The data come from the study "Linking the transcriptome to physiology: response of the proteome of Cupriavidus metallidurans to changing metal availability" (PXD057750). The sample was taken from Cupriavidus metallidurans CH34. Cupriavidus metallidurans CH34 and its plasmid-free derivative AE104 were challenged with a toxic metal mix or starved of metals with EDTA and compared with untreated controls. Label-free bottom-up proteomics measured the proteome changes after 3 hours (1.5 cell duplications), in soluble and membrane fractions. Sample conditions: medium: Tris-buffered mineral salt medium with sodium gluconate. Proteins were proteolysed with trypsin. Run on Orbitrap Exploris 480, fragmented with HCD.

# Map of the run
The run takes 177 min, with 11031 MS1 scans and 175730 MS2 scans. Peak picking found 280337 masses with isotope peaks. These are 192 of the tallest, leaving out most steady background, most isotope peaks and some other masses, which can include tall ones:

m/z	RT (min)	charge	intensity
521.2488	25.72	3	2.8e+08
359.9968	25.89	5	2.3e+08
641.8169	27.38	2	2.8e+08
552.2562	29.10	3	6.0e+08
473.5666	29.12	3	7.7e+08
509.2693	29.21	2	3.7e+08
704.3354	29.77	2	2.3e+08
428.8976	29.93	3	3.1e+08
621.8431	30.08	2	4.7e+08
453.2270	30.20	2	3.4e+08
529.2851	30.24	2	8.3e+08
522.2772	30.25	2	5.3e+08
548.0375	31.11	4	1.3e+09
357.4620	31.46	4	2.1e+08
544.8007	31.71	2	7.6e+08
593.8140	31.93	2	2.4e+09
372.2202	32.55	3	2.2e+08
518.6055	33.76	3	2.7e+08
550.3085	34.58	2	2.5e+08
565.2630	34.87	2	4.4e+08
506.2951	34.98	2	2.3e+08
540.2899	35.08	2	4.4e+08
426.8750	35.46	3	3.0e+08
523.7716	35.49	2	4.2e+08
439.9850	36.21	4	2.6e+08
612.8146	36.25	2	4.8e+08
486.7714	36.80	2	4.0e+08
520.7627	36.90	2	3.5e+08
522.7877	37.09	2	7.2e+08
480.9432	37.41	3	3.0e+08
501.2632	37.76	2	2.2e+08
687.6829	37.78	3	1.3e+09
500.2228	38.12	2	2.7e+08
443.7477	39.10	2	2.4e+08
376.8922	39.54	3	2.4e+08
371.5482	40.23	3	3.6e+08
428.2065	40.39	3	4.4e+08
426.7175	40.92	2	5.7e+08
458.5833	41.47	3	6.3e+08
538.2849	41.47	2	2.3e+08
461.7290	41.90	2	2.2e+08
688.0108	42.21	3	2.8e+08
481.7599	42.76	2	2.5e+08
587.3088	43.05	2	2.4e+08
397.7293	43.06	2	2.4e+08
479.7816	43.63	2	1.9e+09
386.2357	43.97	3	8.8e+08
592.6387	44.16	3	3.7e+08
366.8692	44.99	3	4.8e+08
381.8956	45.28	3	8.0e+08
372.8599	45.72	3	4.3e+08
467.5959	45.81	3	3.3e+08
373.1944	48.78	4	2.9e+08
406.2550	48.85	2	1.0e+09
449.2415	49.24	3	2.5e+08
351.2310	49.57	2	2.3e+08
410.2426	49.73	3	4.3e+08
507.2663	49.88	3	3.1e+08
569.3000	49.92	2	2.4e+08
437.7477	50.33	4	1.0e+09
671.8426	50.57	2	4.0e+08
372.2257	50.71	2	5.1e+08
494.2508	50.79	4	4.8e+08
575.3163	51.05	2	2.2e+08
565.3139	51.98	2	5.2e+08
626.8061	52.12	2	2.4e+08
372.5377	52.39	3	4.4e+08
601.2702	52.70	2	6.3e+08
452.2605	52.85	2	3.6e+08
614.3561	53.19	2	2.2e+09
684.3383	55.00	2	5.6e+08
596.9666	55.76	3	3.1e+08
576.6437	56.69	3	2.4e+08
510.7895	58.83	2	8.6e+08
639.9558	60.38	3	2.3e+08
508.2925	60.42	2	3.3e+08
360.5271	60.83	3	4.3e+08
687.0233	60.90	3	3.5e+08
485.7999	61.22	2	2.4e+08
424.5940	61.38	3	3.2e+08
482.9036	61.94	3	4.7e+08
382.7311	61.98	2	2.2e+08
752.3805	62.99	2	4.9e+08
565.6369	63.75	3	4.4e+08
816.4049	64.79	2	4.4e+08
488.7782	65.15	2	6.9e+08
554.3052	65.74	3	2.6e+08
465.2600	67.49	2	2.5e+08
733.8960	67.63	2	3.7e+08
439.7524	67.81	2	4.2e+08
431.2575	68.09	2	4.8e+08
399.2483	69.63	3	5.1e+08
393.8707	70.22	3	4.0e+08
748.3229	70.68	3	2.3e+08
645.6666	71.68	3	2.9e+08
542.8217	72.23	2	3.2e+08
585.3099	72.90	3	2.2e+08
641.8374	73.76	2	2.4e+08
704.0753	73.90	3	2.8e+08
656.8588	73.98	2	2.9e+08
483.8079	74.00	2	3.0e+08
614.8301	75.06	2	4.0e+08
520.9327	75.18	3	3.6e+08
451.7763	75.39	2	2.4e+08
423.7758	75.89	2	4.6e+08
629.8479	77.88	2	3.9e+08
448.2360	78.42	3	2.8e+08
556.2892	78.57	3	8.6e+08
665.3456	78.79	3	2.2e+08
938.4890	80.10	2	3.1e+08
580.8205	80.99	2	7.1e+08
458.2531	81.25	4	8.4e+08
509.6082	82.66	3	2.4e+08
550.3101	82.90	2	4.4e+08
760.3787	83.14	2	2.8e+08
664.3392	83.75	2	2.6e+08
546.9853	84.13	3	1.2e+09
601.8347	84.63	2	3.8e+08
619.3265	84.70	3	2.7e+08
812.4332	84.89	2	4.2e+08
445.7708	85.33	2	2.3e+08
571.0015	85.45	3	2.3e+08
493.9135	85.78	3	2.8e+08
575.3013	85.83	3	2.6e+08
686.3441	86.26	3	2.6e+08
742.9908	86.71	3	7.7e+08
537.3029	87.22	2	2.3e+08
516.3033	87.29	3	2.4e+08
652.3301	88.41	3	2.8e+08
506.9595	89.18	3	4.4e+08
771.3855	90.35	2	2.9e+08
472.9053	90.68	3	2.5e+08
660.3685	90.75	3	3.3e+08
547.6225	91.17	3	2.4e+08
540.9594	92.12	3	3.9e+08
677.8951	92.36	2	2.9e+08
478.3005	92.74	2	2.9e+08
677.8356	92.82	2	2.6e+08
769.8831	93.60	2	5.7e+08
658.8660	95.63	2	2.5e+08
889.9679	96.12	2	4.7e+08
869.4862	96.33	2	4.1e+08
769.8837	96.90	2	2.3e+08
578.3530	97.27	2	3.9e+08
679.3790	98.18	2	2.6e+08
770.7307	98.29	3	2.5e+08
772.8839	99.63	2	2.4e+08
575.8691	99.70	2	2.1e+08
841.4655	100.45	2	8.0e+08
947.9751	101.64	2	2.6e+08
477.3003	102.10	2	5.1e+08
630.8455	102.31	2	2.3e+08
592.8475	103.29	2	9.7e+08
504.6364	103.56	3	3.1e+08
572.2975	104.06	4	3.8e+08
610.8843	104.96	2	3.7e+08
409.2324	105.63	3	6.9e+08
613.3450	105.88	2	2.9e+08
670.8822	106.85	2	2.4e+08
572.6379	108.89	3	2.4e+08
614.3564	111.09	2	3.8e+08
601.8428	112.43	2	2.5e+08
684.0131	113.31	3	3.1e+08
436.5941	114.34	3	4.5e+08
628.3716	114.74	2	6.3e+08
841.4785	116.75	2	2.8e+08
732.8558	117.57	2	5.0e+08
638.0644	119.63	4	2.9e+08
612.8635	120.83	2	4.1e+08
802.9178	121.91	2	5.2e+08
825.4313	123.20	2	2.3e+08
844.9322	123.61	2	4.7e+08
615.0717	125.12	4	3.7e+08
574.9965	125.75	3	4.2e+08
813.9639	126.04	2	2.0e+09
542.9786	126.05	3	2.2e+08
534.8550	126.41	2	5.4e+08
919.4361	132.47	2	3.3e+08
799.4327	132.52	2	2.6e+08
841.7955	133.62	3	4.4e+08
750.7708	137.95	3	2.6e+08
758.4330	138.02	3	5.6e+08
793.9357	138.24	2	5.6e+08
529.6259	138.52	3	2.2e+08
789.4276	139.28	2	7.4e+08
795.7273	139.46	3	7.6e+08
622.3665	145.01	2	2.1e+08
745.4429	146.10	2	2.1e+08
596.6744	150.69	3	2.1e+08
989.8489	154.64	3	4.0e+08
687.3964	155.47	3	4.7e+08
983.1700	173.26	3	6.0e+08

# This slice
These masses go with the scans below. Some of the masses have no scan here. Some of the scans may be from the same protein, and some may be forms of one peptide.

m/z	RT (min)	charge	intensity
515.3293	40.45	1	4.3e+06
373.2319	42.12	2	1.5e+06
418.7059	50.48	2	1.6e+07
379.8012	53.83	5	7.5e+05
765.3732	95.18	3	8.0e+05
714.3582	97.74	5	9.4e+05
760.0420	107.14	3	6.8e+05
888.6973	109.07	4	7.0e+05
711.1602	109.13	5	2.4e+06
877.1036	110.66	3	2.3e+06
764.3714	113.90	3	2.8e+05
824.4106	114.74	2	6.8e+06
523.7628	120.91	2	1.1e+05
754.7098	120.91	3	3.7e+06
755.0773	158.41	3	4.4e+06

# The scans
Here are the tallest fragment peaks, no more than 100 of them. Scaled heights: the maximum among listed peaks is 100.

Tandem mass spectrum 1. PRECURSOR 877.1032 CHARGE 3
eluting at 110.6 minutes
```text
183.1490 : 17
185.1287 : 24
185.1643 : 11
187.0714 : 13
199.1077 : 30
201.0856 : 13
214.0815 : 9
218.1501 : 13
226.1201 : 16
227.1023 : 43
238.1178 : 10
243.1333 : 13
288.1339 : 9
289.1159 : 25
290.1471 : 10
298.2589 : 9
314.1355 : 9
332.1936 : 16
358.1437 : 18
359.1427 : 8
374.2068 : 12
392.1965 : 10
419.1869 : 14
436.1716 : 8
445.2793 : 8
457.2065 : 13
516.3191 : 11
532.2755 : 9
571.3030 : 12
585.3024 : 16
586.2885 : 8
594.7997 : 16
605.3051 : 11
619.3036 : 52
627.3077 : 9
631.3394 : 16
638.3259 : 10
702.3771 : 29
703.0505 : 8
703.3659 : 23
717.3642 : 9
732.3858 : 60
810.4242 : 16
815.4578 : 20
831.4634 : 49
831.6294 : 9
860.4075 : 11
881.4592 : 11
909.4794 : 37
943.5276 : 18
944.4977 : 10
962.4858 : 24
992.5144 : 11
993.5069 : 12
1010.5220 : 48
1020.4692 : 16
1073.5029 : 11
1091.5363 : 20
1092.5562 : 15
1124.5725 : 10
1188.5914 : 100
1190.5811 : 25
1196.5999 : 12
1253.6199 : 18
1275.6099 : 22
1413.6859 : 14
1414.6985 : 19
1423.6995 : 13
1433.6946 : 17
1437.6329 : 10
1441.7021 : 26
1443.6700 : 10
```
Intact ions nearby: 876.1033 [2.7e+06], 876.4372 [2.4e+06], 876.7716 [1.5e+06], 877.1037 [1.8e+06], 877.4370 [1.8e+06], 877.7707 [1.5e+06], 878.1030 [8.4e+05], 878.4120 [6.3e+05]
Assignments:
  290.15 y(2)
  419.19 y(3)
  532.28 y(4)
  619.30 y(5)
  732.39 y(6)
  831.46 y(7)
  962.49 y(8)
  1091.54 y(9)
  1188.59 y(10)
  594.80 y(10) 2+
  1275.61 y(11)
  638.33 y(11) 2+
  1433.69 y(13)
  717.36 y(13) 2+
  201.09 b(2)
  585.30 b(5)
  810.42 b(7)
  909.48 b(8)
  1010.52 b(9)
  1196.60 b(10)
  1253.62 b(11)
  627.31 b(11) 2+
  1441.70 b(13)
  944.50 y(8)-H2O
  586.29 y(10)-NH3 2+
  1092.56 y(19)-NH3 2+
  992.51 b(9)-H2O
  993.51 b(9)-NH3
  1423.70 b(13)-H2O
  199.11 internal PE-CO
  226.12 internal PQ
  227.10 internal PE
  243.13 internal IE
  288.13 internal TW
  314.14 internal SPE
  358.14 internal PEM
Proposed peptide: AEEVRPQVTWGTSPEMVISIEDR, secure, 99%
From: 3-isopropylmalate dehydratase large subunit (leuC, Q1LKH4)

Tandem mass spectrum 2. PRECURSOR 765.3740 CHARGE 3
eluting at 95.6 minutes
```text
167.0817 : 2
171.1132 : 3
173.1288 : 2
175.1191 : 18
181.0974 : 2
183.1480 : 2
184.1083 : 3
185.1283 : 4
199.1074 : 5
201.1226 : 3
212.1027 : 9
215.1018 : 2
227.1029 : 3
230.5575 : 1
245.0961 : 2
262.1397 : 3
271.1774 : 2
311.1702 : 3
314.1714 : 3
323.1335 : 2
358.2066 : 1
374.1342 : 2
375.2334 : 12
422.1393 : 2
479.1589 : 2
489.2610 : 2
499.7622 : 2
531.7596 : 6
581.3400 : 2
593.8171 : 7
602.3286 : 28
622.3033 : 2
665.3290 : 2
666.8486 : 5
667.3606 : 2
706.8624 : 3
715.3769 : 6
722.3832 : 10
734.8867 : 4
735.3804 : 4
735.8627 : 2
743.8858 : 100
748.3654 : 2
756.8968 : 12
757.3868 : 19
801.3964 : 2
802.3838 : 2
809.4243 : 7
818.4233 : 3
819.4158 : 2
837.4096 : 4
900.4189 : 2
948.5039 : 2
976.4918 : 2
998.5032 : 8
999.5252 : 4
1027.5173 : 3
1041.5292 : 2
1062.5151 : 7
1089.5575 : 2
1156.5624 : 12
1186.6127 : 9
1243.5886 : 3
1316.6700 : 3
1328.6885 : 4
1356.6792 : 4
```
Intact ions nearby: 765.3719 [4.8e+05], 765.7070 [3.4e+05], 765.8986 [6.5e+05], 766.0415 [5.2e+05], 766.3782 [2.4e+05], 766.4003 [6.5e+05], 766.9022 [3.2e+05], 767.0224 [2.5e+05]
Assignments:
  262.14 y(2)
  489.26 y(4)
  818.42 y(7)
  1062.52 y(9)
  531.76 y(9) 2+
  185.13 b(2)
  314.17 b(3)
  801.40 y(7)-NH3
  499.76 y(9)-CH4SO 2+
Proposed peptide: ALEYM[Oxidation]GLQPNVPM[Oxidation]ESINIDK, probable, 90%
From: 3-isopropylmalate dehydratase large subunit (leuC, Q1LKH4)

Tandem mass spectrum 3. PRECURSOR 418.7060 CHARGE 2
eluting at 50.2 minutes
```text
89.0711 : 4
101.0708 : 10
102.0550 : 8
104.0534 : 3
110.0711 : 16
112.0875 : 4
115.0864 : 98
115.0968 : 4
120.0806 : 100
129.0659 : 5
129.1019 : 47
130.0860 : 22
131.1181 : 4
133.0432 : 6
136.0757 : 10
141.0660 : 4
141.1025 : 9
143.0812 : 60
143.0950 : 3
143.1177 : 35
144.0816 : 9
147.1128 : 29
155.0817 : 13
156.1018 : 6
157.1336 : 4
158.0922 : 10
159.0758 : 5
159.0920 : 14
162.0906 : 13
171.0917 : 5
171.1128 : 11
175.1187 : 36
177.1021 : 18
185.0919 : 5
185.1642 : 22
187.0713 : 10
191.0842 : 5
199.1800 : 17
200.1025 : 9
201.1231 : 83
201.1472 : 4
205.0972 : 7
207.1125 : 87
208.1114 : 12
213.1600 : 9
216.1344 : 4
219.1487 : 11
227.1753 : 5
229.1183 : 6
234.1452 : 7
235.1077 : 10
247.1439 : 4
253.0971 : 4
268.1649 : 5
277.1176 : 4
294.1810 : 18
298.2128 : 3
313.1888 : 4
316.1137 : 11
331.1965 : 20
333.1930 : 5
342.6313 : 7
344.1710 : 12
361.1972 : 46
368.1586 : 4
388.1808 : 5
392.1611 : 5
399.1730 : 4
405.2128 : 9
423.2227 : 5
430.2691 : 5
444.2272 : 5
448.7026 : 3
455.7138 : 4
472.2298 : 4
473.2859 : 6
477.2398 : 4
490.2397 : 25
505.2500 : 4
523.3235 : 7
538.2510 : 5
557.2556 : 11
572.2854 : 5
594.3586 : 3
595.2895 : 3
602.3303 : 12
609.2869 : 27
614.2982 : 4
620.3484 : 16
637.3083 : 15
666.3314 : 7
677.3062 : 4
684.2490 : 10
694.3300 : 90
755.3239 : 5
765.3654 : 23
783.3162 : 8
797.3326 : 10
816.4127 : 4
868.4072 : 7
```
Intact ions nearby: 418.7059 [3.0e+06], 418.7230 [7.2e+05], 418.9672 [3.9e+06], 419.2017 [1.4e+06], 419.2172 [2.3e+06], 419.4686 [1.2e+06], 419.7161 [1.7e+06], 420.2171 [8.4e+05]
Assignments:
  175.12 y(1)
  361.20 y(2)
  490.24 y(3)
  637.31 y(4)
  694.33 y(5)
  765.37 y(6)
  143.08 b(2)
  200.10 b(3)
  158.09 y(1)-NH3
  344.17 y(2)-NH3
  472.23 y(3)-H2O
  677.31 y(5)-NH3
  115.09 a(2)
  102.06 imm. E
  112.09 imm. R-NH3
  120.08 imm. F
  159.09 imm. W
Proposed peptide: AAGFEWR, secure, 99%
From: 3-isopropylmalate dehydratase large subunit (leuC, Q1LKH4)

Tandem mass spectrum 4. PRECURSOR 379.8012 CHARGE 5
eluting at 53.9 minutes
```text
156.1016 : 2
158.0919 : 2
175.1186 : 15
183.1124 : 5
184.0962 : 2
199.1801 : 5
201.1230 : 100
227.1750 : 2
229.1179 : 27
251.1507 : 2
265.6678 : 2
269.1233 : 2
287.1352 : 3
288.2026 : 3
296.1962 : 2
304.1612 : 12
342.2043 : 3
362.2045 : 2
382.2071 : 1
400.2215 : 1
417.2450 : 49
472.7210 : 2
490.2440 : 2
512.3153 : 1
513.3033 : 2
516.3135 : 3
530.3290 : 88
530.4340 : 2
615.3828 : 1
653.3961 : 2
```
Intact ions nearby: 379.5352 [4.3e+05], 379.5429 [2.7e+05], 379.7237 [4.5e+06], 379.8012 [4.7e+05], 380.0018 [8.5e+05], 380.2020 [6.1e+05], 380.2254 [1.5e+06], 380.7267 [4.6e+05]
Assignments:
  175.12 y(1)
  288.20 y(2)
  417.25 y(3)
  516.31 y(4)
  615.38 y(5)
  158.09 y(1)-NH3
  400.22 y(3)-NH3
  342.20 internal VEL
Proposed peptide: TLHSDAGAHFDKVVELR, probable, 90%
From: 3-isopropylmalate dehydratase large subunit (leuC, Q1LKH4)

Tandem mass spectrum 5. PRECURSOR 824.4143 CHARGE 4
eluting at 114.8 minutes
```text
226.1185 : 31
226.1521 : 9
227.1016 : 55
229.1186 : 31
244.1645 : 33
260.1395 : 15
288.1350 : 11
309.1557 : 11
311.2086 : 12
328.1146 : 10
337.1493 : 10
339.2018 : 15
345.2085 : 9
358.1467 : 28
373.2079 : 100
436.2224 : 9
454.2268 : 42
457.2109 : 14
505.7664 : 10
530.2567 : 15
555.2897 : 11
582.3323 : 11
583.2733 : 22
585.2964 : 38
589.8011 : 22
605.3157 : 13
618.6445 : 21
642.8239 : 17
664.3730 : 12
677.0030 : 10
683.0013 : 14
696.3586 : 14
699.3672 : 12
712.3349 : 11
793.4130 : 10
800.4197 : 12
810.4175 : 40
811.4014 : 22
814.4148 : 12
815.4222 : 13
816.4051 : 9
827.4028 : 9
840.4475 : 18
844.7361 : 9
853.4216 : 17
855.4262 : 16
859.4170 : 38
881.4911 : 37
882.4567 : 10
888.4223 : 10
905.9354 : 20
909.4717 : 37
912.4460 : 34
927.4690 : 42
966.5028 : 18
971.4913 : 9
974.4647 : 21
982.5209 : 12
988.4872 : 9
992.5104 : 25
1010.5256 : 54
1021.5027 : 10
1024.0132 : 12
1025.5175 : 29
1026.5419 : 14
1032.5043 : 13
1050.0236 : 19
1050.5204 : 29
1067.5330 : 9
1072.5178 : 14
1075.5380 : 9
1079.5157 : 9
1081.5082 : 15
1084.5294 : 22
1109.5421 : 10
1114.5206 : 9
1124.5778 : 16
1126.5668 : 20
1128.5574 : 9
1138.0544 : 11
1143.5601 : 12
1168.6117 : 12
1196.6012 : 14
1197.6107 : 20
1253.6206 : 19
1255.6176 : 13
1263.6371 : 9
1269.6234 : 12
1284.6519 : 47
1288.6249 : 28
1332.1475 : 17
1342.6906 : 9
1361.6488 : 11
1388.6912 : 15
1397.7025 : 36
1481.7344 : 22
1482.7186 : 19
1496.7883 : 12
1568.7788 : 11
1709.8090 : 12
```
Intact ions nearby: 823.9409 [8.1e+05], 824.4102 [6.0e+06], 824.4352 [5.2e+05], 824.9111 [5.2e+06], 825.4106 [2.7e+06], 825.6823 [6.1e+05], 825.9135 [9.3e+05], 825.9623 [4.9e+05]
Against scan 1, the neutral mass is about 665.34 Da heavier. The peaks in common include scan 1's b(5), b(7), b(8), b(9), b(10) and b(11). Moved by the same mass: scan 1's y(3) to 1084.53 (y(9) here), y(4) to 1197.61 (y(10) here), y(5) to 1284.65 (y(11) here), y(6) to 1397.70 (y(12) here), y(7) to 1496.79 (y(13) here).
Assignments:
  373.21 y(3)
  840.45 y(7)
  1084.53 y(9)
  1197.61 y(10)
  1284.65 y(11)
  642.82 y(11) 2+
  1397.70 y(12)
  699.37 y(12) 2+
  1496.79 y(13)
  814.41 y(14) 2+
  927.47 y(16) 2+
  618.64 y(16) 3+
  1021.50 y(18) 2+
  1050.02 y(19) 2+
  585.30 b(5)
  810.42 b(7)
  909.47 b(8)
  1010.53 b(9)
  505.77 b(9) 2+
  1196.60 b(10)
  1253.62 b(11)
  992.51 b(9)-H2O
  589.80 b(10)-H2O 2+
  1168.61 a(10)
  457.21 internal PEMV
  1050.52 y(19) 2+ 13C
Proposed peptide: AEEVRPQVTWGTSPEMVISIEDRVPDPEK, secure, 99%
From: 3-isopropylmalate dehydratase large subunit (leuC, Q1LKH4)

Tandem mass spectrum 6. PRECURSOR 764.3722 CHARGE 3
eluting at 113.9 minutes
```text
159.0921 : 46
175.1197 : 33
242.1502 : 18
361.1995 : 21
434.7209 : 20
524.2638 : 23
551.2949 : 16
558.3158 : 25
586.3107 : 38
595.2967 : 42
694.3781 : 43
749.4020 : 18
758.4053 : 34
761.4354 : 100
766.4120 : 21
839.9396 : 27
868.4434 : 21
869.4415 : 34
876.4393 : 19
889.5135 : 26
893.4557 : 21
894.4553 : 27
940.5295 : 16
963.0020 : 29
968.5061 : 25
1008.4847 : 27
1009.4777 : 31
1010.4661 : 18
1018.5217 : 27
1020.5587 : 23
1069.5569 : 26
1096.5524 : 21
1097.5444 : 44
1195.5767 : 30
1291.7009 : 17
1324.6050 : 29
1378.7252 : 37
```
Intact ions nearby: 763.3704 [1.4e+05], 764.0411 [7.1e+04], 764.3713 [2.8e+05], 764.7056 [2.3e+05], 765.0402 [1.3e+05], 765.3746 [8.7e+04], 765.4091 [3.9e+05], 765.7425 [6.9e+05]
Assignments:
  175.12 y(1)
  361.20 y(2)
  524.26 y(3)
  595.30 y(4)
  694.38 y(5)
  894.46 y(7)
  1009.48 y(8)
  1195.58 y(9)
  1324.61 y(10)
  586.31 b(5)
  868.44 b(8)
  434.72 b(8) 2+
  1096.55 b(10)
  558.32 a(5)
  242.15 internal AVA
  159.09 imm. W
Proposed peptide: NRPFAPQGVEWDQ[Deamidated]AVAYWR, probable, 85%; alternatively NRPFAPQ[Deamidated]GVEWDQAVAYWR, outside chance, 5%
From: 3-isopropylmalate dehydratase large subunit (leuC, Q1LKH4)

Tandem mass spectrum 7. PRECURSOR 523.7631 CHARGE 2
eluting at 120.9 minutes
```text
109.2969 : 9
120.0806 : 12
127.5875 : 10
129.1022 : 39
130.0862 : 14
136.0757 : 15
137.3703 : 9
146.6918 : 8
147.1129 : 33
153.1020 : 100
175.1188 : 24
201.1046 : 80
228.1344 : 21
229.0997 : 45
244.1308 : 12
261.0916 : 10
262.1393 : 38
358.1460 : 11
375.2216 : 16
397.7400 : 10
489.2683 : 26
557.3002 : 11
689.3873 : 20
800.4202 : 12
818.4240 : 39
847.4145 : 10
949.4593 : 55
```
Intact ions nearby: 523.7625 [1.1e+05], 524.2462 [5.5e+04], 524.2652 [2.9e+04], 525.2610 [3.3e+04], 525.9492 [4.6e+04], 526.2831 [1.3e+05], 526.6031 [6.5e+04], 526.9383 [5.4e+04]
Compared with scan 2, the neutral mass is about 1247.59 Da lighter. Recurring here: scan 2's y(2), y(4) and y(7).
Assignments:
  147.11 y(1)
  262.14 y(2)
  375.22 y(3)
  489.27 y(4)
  689.39 y(6)
  818.42 y(7)
  949.46 y(8)
  229.10 b(2)
  358.15 b(3)
  129.10 y(1)-H2O
  130.09 y(1)-NH3
  244.13 y(2)-H2O
  800.42 y(7)-H2O
  201.10 a(2)
  228.13 internal IN
  261.09 internal ME
Proposed peptide: PMESINIDK, secure, 99%
From: 3-isopropylmalate dehydratase large subunit (leuC, Q1LKH4)

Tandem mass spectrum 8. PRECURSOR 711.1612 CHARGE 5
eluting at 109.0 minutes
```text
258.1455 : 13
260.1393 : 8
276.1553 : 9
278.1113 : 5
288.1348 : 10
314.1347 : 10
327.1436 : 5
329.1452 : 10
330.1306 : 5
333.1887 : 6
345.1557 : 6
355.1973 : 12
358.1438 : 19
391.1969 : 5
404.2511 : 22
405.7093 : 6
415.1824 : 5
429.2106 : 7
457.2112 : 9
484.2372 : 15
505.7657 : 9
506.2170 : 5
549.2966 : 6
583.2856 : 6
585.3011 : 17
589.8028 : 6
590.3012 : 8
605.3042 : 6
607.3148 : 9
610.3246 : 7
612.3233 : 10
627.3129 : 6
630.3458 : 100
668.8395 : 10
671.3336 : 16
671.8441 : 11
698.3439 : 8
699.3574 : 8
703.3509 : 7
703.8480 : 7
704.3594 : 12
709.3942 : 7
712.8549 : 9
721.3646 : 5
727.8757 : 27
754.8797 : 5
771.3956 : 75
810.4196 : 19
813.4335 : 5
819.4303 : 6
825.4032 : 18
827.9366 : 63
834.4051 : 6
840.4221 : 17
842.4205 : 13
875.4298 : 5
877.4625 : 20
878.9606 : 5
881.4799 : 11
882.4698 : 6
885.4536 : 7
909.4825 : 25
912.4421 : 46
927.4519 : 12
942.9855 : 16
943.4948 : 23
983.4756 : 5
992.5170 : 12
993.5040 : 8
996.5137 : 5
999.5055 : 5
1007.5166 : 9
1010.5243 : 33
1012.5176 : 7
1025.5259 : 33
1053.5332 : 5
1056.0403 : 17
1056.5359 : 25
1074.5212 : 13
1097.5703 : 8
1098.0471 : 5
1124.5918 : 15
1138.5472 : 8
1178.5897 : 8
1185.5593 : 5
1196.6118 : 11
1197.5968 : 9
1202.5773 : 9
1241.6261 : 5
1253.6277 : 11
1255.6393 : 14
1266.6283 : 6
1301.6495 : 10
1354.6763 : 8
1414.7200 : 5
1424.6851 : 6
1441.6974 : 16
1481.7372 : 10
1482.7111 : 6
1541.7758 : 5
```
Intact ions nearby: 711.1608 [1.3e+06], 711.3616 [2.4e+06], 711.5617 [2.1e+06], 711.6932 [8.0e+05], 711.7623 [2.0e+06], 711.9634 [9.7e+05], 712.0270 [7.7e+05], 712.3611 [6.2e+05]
Against scan 5, the neutral mass is about 257.14 Da heavier. Shared peaks include scan 5's b(5), b(7), b(8), b(9), b(9) 2+, b(10) and b(11). Shifted by that mass, divided by the ion's charge: scan 5's y(3) to 630.35 (y(5) here), y(11) to 1541.78 (y(13) here), y(11) 2+ to 771.40 (y(13) 2+ here), y(12) 2+ to 827.94 (y(14) 2+ here), y(14) 2+ to 942.99 (y(16) 2+ here).
Assignments:
  276.16 y(2)
  404.25 y(3)
  630.35 y(5)
  842.42 y(7)
  549.30 y(9) 2+
  671.33 y(11) 2+
  727.88 y(12) 2+
  1541.78 y(13)
  771.40 y(13) 2+
  827.94 y(14) 2+
  877.46 y(15) 2+
  942.99 y(16) 2+
  1007.52 y(17) 2+
  1056.04 y(18) 2+
  704.36 y(18) 3+
  1178.59 y(21) 2+
  330.13 b(3)
  585.30 b(5)
  810.42 b(7)
  405.71 b(7) 2+
  909.48 b(8)
  1010.52 b(9)
  505.77 b(9) 2+
  1196.61 b(10)
  1253.63 b(11)
  627.31 b(11) 2+
  1354.68 b(12)
  1441.70 b(13)
  721.36 b(13) 2+
  834.41 b(15) 2+
  258.15 y(2)-H2O
  612.32 y(5)-H2O
  825.40 y(7)-NH3
  819.43 y(14)-NH3 2+
  992.52 b(9)-H2O
  993.50 b(9)-NH3
  589.80 b(10)-H2O 2+
  590.30 b(10)-NH3 2+
  668.84 b(12)-H2O 2+
  1424.69 b(13)-NH3
  712.85 b(13)-NH3 2+
  881.48 a(8)
  260.14 internal TW-CO
  288.13 internal TW
  314.13 internal SPE
  327.14 internal TWG-H2O
  345.16 internal TWG
  355.20 internal PEK
  358.14 internal PEM
  415.18 internal TSPE
  457.21 internal PEMV
  484.24 internal PEKE
  943.49 y(16) 2+ 13C
  1056.54 y(18) 2+ 13C
Proposed peptide: AEEVRPQVTWGTSPEMVISIEDRVPDPEKEK, secure, 99%
From: 3-isopropylmalate dehydratase large subunit (leuC, Q1LKH4)
Looks chimeric with: NVDLGGYIVQFSPESHVGSK (3+), giving b(3) 329.15, y(8) 840.42, y(9) 927.45, y(10) 1074.52, y(11) 1202.58, y(12) 1301.65

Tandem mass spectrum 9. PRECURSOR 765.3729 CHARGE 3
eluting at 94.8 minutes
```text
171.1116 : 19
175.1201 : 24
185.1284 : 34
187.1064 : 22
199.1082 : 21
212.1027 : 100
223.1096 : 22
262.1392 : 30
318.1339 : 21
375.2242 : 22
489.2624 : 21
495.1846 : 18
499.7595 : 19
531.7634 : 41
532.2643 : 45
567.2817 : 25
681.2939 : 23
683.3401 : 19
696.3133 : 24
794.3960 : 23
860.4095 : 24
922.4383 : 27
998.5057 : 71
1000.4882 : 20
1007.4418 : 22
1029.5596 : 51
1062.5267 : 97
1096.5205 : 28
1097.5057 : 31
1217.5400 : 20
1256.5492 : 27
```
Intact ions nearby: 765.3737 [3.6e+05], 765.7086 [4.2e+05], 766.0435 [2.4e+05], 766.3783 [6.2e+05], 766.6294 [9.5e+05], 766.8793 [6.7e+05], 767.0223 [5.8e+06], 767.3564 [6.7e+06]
The same precursor as scan 2. The peaks in common include scan 2's b(2), y(2), y(4), y(9) and y(9) 2+.
Assignments:
  262.14 y(2)
  375.22 y(3)
  489.26 y(4)
  1062.53 y(9)
  531.76 y(9) 2+
  185.13 b(2)
  681.29 b(6)
  922.44 b(8)
  499.76 y(9)-CH4SO 2+
  532.26 y(9) 2+ 13C
Proposed peptide: ALEYM[Oxidation]GLQPNVPM[Oxidation]ESINIDK, probable, 90%
From: 3-isopropylmalate dehydratase large subunit (leuC, Q1LKH4)

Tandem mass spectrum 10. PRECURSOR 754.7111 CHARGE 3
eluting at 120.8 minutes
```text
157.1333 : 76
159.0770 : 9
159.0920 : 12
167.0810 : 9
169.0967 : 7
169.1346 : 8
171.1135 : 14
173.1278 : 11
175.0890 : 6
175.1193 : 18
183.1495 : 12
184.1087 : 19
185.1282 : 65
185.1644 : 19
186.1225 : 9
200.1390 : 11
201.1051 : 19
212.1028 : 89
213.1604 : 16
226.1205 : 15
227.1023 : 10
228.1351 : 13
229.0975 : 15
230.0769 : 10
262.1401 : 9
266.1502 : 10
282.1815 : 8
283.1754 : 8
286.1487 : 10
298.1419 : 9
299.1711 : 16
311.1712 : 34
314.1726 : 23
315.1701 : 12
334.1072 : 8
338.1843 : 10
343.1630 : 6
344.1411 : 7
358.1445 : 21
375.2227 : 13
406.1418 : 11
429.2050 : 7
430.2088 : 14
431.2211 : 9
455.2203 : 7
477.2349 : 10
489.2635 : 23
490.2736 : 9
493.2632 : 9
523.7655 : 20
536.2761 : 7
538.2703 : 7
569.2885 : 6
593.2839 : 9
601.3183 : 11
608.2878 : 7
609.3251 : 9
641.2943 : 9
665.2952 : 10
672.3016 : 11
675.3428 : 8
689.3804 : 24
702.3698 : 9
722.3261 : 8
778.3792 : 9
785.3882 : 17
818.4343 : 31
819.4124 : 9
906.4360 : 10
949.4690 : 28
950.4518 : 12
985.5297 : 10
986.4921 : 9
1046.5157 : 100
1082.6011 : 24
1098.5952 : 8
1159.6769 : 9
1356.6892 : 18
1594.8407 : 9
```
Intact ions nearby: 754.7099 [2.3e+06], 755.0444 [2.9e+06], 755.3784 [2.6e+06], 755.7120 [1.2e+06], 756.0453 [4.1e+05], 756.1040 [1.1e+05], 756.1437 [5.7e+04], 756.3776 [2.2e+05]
Against scan 9, the neutral mass is about 31.99 Da lighter. Shared peaks include that scan's b(2), y(2), y(3) and y(4).
Assignments:
  262.14 y(2)
  375.22 y(3)
  489.26 y(4)
  689.38 y(6)
  818.43 y(7)
  949.47 y(8)
  1046.52 y(9)
  523.77 y(9) 2+
  1356.69 y(12)
  185.13 b(2)
  314.17 b(3)
  477.23 b(4)
  665.30 b(6)
  778.38 b(7)
  906.44 b(8)
  819.41 y(15)-NH3 2+
  157.13 a(2)
  299.17 internal GLQ
  311.17 internal PNV
  343.16 internal NID
  358.14 internal PME
  430.21 internal MGLQ
  672.30 internal PMESIN
Proposed peptide: ALEYMGLQPNVPMESINIDK, secure, 99%
From: 3-isopropylmalate dehydratase large subunit (leuC, Q1LKH4)

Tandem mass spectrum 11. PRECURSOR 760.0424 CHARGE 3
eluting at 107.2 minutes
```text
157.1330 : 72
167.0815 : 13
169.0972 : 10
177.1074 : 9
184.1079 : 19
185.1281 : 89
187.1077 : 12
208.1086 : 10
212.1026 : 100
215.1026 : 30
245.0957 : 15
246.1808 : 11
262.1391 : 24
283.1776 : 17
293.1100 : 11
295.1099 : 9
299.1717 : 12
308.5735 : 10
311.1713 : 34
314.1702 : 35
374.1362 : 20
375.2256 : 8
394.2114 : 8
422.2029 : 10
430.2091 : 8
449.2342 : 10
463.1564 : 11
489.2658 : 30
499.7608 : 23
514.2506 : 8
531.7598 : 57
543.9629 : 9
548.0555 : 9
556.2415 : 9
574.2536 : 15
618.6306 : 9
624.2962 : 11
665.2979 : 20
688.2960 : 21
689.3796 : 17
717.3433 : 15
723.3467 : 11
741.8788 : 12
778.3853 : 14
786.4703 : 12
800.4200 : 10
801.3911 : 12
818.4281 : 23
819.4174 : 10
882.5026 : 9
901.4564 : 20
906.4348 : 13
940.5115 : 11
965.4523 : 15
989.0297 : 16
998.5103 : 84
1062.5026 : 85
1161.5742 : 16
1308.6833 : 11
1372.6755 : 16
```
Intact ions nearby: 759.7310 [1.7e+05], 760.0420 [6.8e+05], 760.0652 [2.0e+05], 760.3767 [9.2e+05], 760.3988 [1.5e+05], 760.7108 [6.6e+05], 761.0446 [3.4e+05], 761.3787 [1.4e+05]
Against scan 9, this peptide measures about 15.99 Da lighter. Shared peaks include scan 9's b(2), y(2), y(3), y(4), y(9) and y(9) 2+. Moved by the same mass: that scan's b(6) to 665.30, b(8) to 906.43.
Assignments:
  262.14 y(2)
  375.23 y(3)
  489.27 y(4)
  689.38 y(6)
  818.43 y(7)
  965.45 y(8)
  1062.50 y(9)
  531.76 y(9) 2+
  1161.57 y(10)
  1372.68 y(12)
  901.46 y(16) 2+
  185.13 b(2)
  314.17 b(3)
  665.30 b(6)
  778.39 b(7)
  906.43 b(8)
  800.42 y(7)-H2O
  801.39 y(7)-NH3
  998.51 y(9)-CH4SO
  499.76 y(9)-CH4SO 2+
  1308.68 y(12)-CH4SO
  741.88 y(13)-H2O 2+
  157.13 a(2)
  184.11 internal PN-CO
  212.10 internal PN
  245.10 internal PM[Oxidation]
  293.11 internal EY
  295.11 internal YM
  299.17 internal GLQ
  311.17 internal PNV
  374.14 internal PM[Oxidation]E
  430.21 internal MGLQ
  574.25 internal PM[Oxidation]ESI
  688.30 internal PM[Oxidation]ESIN
Proposed peptide: ALEYMGLQPNVPM[Oxidation]ESINIDK, secure, 99%
From: 3-isopropylmalate dehydratase large subunit (leuC, Q1LKH4)

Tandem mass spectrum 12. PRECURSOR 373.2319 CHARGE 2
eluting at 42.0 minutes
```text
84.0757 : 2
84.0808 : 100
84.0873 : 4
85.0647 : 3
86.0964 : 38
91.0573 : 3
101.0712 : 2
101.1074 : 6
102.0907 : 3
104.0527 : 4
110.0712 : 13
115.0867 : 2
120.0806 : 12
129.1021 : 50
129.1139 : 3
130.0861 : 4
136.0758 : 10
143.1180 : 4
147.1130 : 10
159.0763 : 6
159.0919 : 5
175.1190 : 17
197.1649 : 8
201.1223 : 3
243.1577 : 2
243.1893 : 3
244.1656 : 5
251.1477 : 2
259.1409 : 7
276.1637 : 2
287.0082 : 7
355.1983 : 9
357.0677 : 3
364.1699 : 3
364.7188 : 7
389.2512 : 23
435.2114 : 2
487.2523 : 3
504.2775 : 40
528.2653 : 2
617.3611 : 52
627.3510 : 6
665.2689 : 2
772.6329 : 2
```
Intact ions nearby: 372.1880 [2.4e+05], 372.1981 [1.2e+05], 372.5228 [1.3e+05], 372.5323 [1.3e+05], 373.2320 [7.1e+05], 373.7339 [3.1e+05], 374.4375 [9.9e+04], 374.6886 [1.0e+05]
Assignments: nothing assigned
Proposed peptide: no peptide assigned

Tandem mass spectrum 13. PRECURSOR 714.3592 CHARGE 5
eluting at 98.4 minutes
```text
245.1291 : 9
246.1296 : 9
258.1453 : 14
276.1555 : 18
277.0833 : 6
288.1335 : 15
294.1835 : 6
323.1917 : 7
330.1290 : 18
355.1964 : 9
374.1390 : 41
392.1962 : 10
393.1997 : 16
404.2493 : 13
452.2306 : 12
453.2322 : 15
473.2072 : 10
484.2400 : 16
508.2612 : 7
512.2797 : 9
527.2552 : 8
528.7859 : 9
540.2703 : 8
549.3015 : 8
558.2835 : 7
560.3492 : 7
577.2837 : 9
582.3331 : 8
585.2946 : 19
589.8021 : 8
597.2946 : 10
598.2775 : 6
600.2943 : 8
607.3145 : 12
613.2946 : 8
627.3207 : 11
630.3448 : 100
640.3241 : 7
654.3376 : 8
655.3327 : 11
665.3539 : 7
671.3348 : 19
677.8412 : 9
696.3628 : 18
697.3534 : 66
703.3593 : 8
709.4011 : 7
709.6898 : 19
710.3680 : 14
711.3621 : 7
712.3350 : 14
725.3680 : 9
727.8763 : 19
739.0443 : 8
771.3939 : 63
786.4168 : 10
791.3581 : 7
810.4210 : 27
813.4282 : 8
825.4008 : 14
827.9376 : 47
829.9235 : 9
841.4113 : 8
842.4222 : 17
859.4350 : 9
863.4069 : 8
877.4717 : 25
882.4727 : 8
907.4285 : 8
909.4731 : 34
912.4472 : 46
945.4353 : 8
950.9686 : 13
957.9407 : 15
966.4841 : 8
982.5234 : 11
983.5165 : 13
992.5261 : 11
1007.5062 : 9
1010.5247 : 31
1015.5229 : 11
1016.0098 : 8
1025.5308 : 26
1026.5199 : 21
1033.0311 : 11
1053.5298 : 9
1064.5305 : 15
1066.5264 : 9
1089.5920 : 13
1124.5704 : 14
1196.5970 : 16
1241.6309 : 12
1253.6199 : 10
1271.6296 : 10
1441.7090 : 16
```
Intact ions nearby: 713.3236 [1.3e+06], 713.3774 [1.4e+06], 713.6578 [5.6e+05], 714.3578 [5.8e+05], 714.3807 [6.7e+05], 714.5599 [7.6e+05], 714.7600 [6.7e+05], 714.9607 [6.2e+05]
Against scan 8, the neutral mass is about 15.99 Da heavier. Shared peaks include scan 8's y(5), y(7), y(9) 2+, y(11) 2+, y(12) 2+, y(13) 2+, y(14) 2+ and y(15) 2+. Moved by the same mass, divided by the ion's charge: scan 8's y(17) 2+ to 1015.52, y(18) 3+ to 709.69.
Assignments:
  276.16 y(2)
  404.25 y(3)
  630.34 y(5)
  842.42 y(7)
  549.30 y(9) 2+
  671.33 y(11) 2+
  727.88 y(12) 2+
  771.39 y(13) 2+
  827.94 y(14) 2+
  877.47 y(15) 2+
  1015.52 y(17) 2+
  709.69 y(18) 3+
  330.13 b(3)
  585.29 b(5)
  810.42 b(7)
  909.47 b(8)
  1010.52 b(9)
  1196.60 b(10)
  1253.62 b(11)
  627.32 b(11) 2+
  677.84 b(12) 2+
  1441.71 b(13)
  258.15 y(2)-H2O
  825.40 y(7)-NH3
  992.53 b(9)-H2O
  589.80 b(10)-H2O 2+
  982.52 a(9)
  277.08 internal EM[Oxidation]
  288.13 internal TW
  355.20 internal PEK
  374.14 internal PEM[Oxidation]
  473.21 internal PEM[Oxidation]V
  484.24 internal PEKE
Proposed peptide: AEEVRPQVTWGTSPEM[Oxidation]VISIEDRVPDPEKEK, secure, 99%
From: 3-isopropylmalate dehydratase large subunit (leuC, Q1LKH4)

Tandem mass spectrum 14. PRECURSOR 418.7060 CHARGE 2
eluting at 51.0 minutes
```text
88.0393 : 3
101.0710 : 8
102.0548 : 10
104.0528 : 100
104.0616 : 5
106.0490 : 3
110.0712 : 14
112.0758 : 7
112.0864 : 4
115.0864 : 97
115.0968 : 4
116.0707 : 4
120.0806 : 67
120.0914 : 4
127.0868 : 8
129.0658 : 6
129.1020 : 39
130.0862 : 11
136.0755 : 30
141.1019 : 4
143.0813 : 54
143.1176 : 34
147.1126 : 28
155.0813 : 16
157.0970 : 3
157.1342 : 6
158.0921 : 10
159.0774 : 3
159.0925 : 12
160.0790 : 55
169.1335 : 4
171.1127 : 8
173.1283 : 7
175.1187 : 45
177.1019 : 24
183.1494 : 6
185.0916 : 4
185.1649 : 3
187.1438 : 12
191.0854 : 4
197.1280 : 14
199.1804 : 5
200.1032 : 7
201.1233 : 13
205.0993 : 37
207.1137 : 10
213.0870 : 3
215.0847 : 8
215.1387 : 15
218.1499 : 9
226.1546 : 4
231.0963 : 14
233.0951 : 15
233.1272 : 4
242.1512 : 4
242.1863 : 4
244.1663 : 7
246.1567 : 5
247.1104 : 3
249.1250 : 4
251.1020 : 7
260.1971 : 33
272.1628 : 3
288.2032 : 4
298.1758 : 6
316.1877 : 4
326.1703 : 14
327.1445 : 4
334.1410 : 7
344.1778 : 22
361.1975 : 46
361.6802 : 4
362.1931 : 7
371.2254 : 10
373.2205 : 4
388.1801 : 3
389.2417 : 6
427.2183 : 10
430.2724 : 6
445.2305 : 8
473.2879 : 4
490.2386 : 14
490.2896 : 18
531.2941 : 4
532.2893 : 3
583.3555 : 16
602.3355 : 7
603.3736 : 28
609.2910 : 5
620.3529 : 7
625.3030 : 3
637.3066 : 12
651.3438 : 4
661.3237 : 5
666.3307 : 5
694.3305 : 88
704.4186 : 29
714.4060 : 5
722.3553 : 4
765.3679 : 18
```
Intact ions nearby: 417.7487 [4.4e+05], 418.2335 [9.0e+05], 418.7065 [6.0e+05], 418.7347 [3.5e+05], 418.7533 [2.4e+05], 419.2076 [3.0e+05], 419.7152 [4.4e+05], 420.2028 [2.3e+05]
Same precursor as scan 3. Shared peaks include scan 3's b(2), b(3), y(1), y(2), y(3), y(4), y(5) and y(6).
Assignments:
  175.12 y(1)
  361.20 y(2)
  490.24 y(3)
  637.31 y(4)
  694.33 y(5)
  765.37 y(6)
  143.08 b(2)
  200.10 b(3)
  158.09 y(1)-NH3
  115.09 a(2)
  334.14 internal GFE
  102.05 imm. E
  112.09 imm. R-NH3
  120.08 imm. F
  159.09 imm. W
Proposed peptide: AAGFEWR, secure, 99%
From: 3-isopropylmalate dehydratase large subunit (leuC, Q1LKH4)

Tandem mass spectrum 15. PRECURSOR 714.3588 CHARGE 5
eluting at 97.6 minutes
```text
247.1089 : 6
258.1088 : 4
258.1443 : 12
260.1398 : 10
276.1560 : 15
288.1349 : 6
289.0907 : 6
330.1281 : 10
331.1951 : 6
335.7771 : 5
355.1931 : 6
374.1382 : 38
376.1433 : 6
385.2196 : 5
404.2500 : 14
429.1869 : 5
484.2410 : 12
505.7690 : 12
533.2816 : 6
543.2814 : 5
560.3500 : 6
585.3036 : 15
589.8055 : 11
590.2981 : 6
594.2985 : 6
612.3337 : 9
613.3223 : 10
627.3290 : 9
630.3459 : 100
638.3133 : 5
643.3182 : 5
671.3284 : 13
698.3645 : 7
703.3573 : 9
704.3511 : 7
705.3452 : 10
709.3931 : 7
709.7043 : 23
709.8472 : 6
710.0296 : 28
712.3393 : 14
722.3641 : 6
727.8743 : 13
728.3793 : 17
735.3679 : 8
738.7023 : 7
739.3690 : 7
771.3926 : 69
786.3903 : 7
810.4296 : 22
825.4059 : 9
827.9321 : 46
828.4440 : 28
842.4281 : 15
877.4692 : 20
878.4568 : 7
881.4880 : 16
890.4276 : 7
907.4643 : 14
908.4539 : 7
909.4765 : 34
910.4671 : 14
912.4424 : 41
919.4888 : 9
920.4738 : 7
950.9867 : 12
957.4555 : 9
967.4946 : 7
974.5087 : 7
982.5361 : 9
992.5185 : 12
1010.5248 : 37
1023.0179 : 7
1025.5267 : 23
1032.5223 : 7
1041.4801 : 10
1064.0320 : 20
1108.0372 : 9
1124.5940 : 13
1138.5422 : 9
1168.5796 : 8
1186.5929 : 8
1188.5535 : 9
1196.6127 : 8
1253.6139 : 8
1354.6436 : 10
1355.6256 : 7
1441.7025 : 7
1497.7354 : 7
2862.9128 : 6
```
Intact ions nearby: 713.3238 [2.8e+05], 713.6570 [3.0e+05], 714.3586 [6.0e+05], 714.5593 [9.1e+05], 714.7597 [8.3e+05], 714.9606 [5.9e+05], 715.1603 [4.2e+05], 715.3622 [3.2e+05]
The same precursor as scan 13. Recurring here: scan 13's y(5), y(7), y(11) 2+, y(12) 2+, y(13) 2+, y(14) 2+, y(15) 2+ and y(18) 3+.
Assignments:
  276.16 y(2)
  404.25 y(3)
  630.35 y(5)
  842.43 y(7)
  671.33 y(11) 2+
  727.87 y(12) 2+
  771.39 y(13) 2+
  827.93 y(14) 2+
  877.47 y(15) 2+
  950.99 y(16) 2+
  1064.03 y(18) 2+
  709.70 y(18) 3+
  738.70 y(19) 3+
  1186.59 y(21) 2+
  330.13 b(3)
  585.30 b(5)
  909.48 b(8)
  1010.52 b(9)
  505.77 b(9) 2+
  1196.61 b(10)
  1253.61 b(11)
  627.33 b(11) 2+
  1441.70 b(13)
  957.46 b(17) 2+
  258.14 y(2)-H2O
  612.33 y(5)-H2O
  613.32 y(5)-NH3
  825.41 y(7)-NH3
  992.52 b(9)-H2O
  589.81 b(10)-H2O 2+
  590.30 b(10)-NH3 2+
  712.34 b(13)-H2O 2+
  881.49 a(8)
  982.54 a(9)
  247.11 internal M[Oxidation]V
  260.14 internal TW-CO
  288.13 internal TW
  374.14 internal PEM[Oxidation]
  385.22 internal EVR
  484.24 internal PEKE
  728.38 y(12) 2+ 13C
Proposed peptide: AEEVRPQVTWGTSPEM[Oxidation]VISIEDRVPDPEKEK, secure, 99%
From: 3-isopropylmalate dehydratase large subunit (leuC, Q1LKH4)

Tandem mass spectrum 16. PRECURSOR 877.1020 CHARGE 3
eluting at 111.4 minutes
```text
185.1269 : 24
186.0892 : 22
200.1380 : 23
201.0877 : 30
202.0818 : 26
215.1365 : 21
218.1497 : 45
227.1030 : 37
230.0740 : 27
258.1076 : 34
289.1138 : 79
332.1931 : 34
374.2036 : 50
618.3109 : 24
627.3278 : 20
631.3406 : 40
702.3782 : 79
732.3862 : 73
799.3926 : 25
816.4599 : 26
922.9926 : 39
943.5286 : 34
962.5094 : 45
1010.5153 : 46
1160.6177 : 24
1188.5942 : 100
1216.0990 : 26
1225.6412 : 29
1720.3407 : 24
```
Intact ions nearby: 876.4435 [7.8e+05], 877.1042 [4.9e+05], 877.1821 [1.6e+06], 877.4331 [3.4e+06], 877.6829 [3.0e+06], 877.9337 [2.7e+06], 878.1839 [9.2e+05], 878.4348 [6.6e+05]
The same precursor as scan 1. Shared peaks include that scan's b(2), b(9), y(6) and y(10).
Assignments:
  732.39 y(6)
  962.51 y(8)
  1188.59 y(10)
  201.09 b(2)
  1010.52 b(9)
  627.33 b(11) 2+
  618.31 b(11)-H2O 2+
Proposed peptide: AEEVRPQVTWGTSPEMVISIEDR, probable, 90%
From: 3-isopropylmalate dehydratase large subunit (leuC, Q1LKH4)

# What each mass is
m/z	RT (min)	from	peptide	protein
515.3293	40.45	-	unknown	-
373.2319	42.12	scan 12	unknown	-
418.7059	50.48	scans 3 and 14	AAGFEWR	leuC
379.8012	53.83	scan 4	TLHSDAGAHFDKVVELR	leuC
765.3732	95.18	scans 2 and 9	ALEYM[Oxidation]GLQPNVPM[Oxidation]ESINIDK	leuC
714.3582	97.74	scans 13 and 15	AEEVRPQVTWGTSPEM[Oxidation]VISIEDRVPDPEKEK	leuC
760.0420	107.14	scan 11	ALEYMGLQPNVPM[Oxidation]ESINIDK	leuC
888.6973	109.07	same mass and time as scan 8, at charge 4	AEEVRPQVTWGTSPEMVISIEDRVPDPEKEK	leuC
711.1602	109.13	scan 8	AEEVRPQVTWGTSPEMVISIEDRVPDPEKEK	leuC
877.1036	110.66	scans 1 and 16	AEEVRPQVTWGTSPEMVISIEDR	leuC
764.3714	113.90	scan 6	NRPFAPQGVEWDQ[Deamidated]AVAYWR (site uncertain)	leuC
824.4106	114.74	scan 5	AEEVRPQVTWGTSPEMVISIEDRVPDPEK	leuC
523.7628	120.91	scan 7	PMESINIDK	leuC
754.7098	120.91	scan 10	ALEYMGLQPNVPMESINIDK	leuC
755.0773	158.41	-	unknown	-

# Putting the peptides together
- Scans 1, 2, 3, 4, 5, 6, 7, 8, 9, 10, 11, 13, 14, 15 and 16: 8 peptides of 3-isopropylmalate dehydratase large subunit (leuC, Q1LKH4). These scans cover residues 245-311, 322-341 and 400-406 of its 469 residues.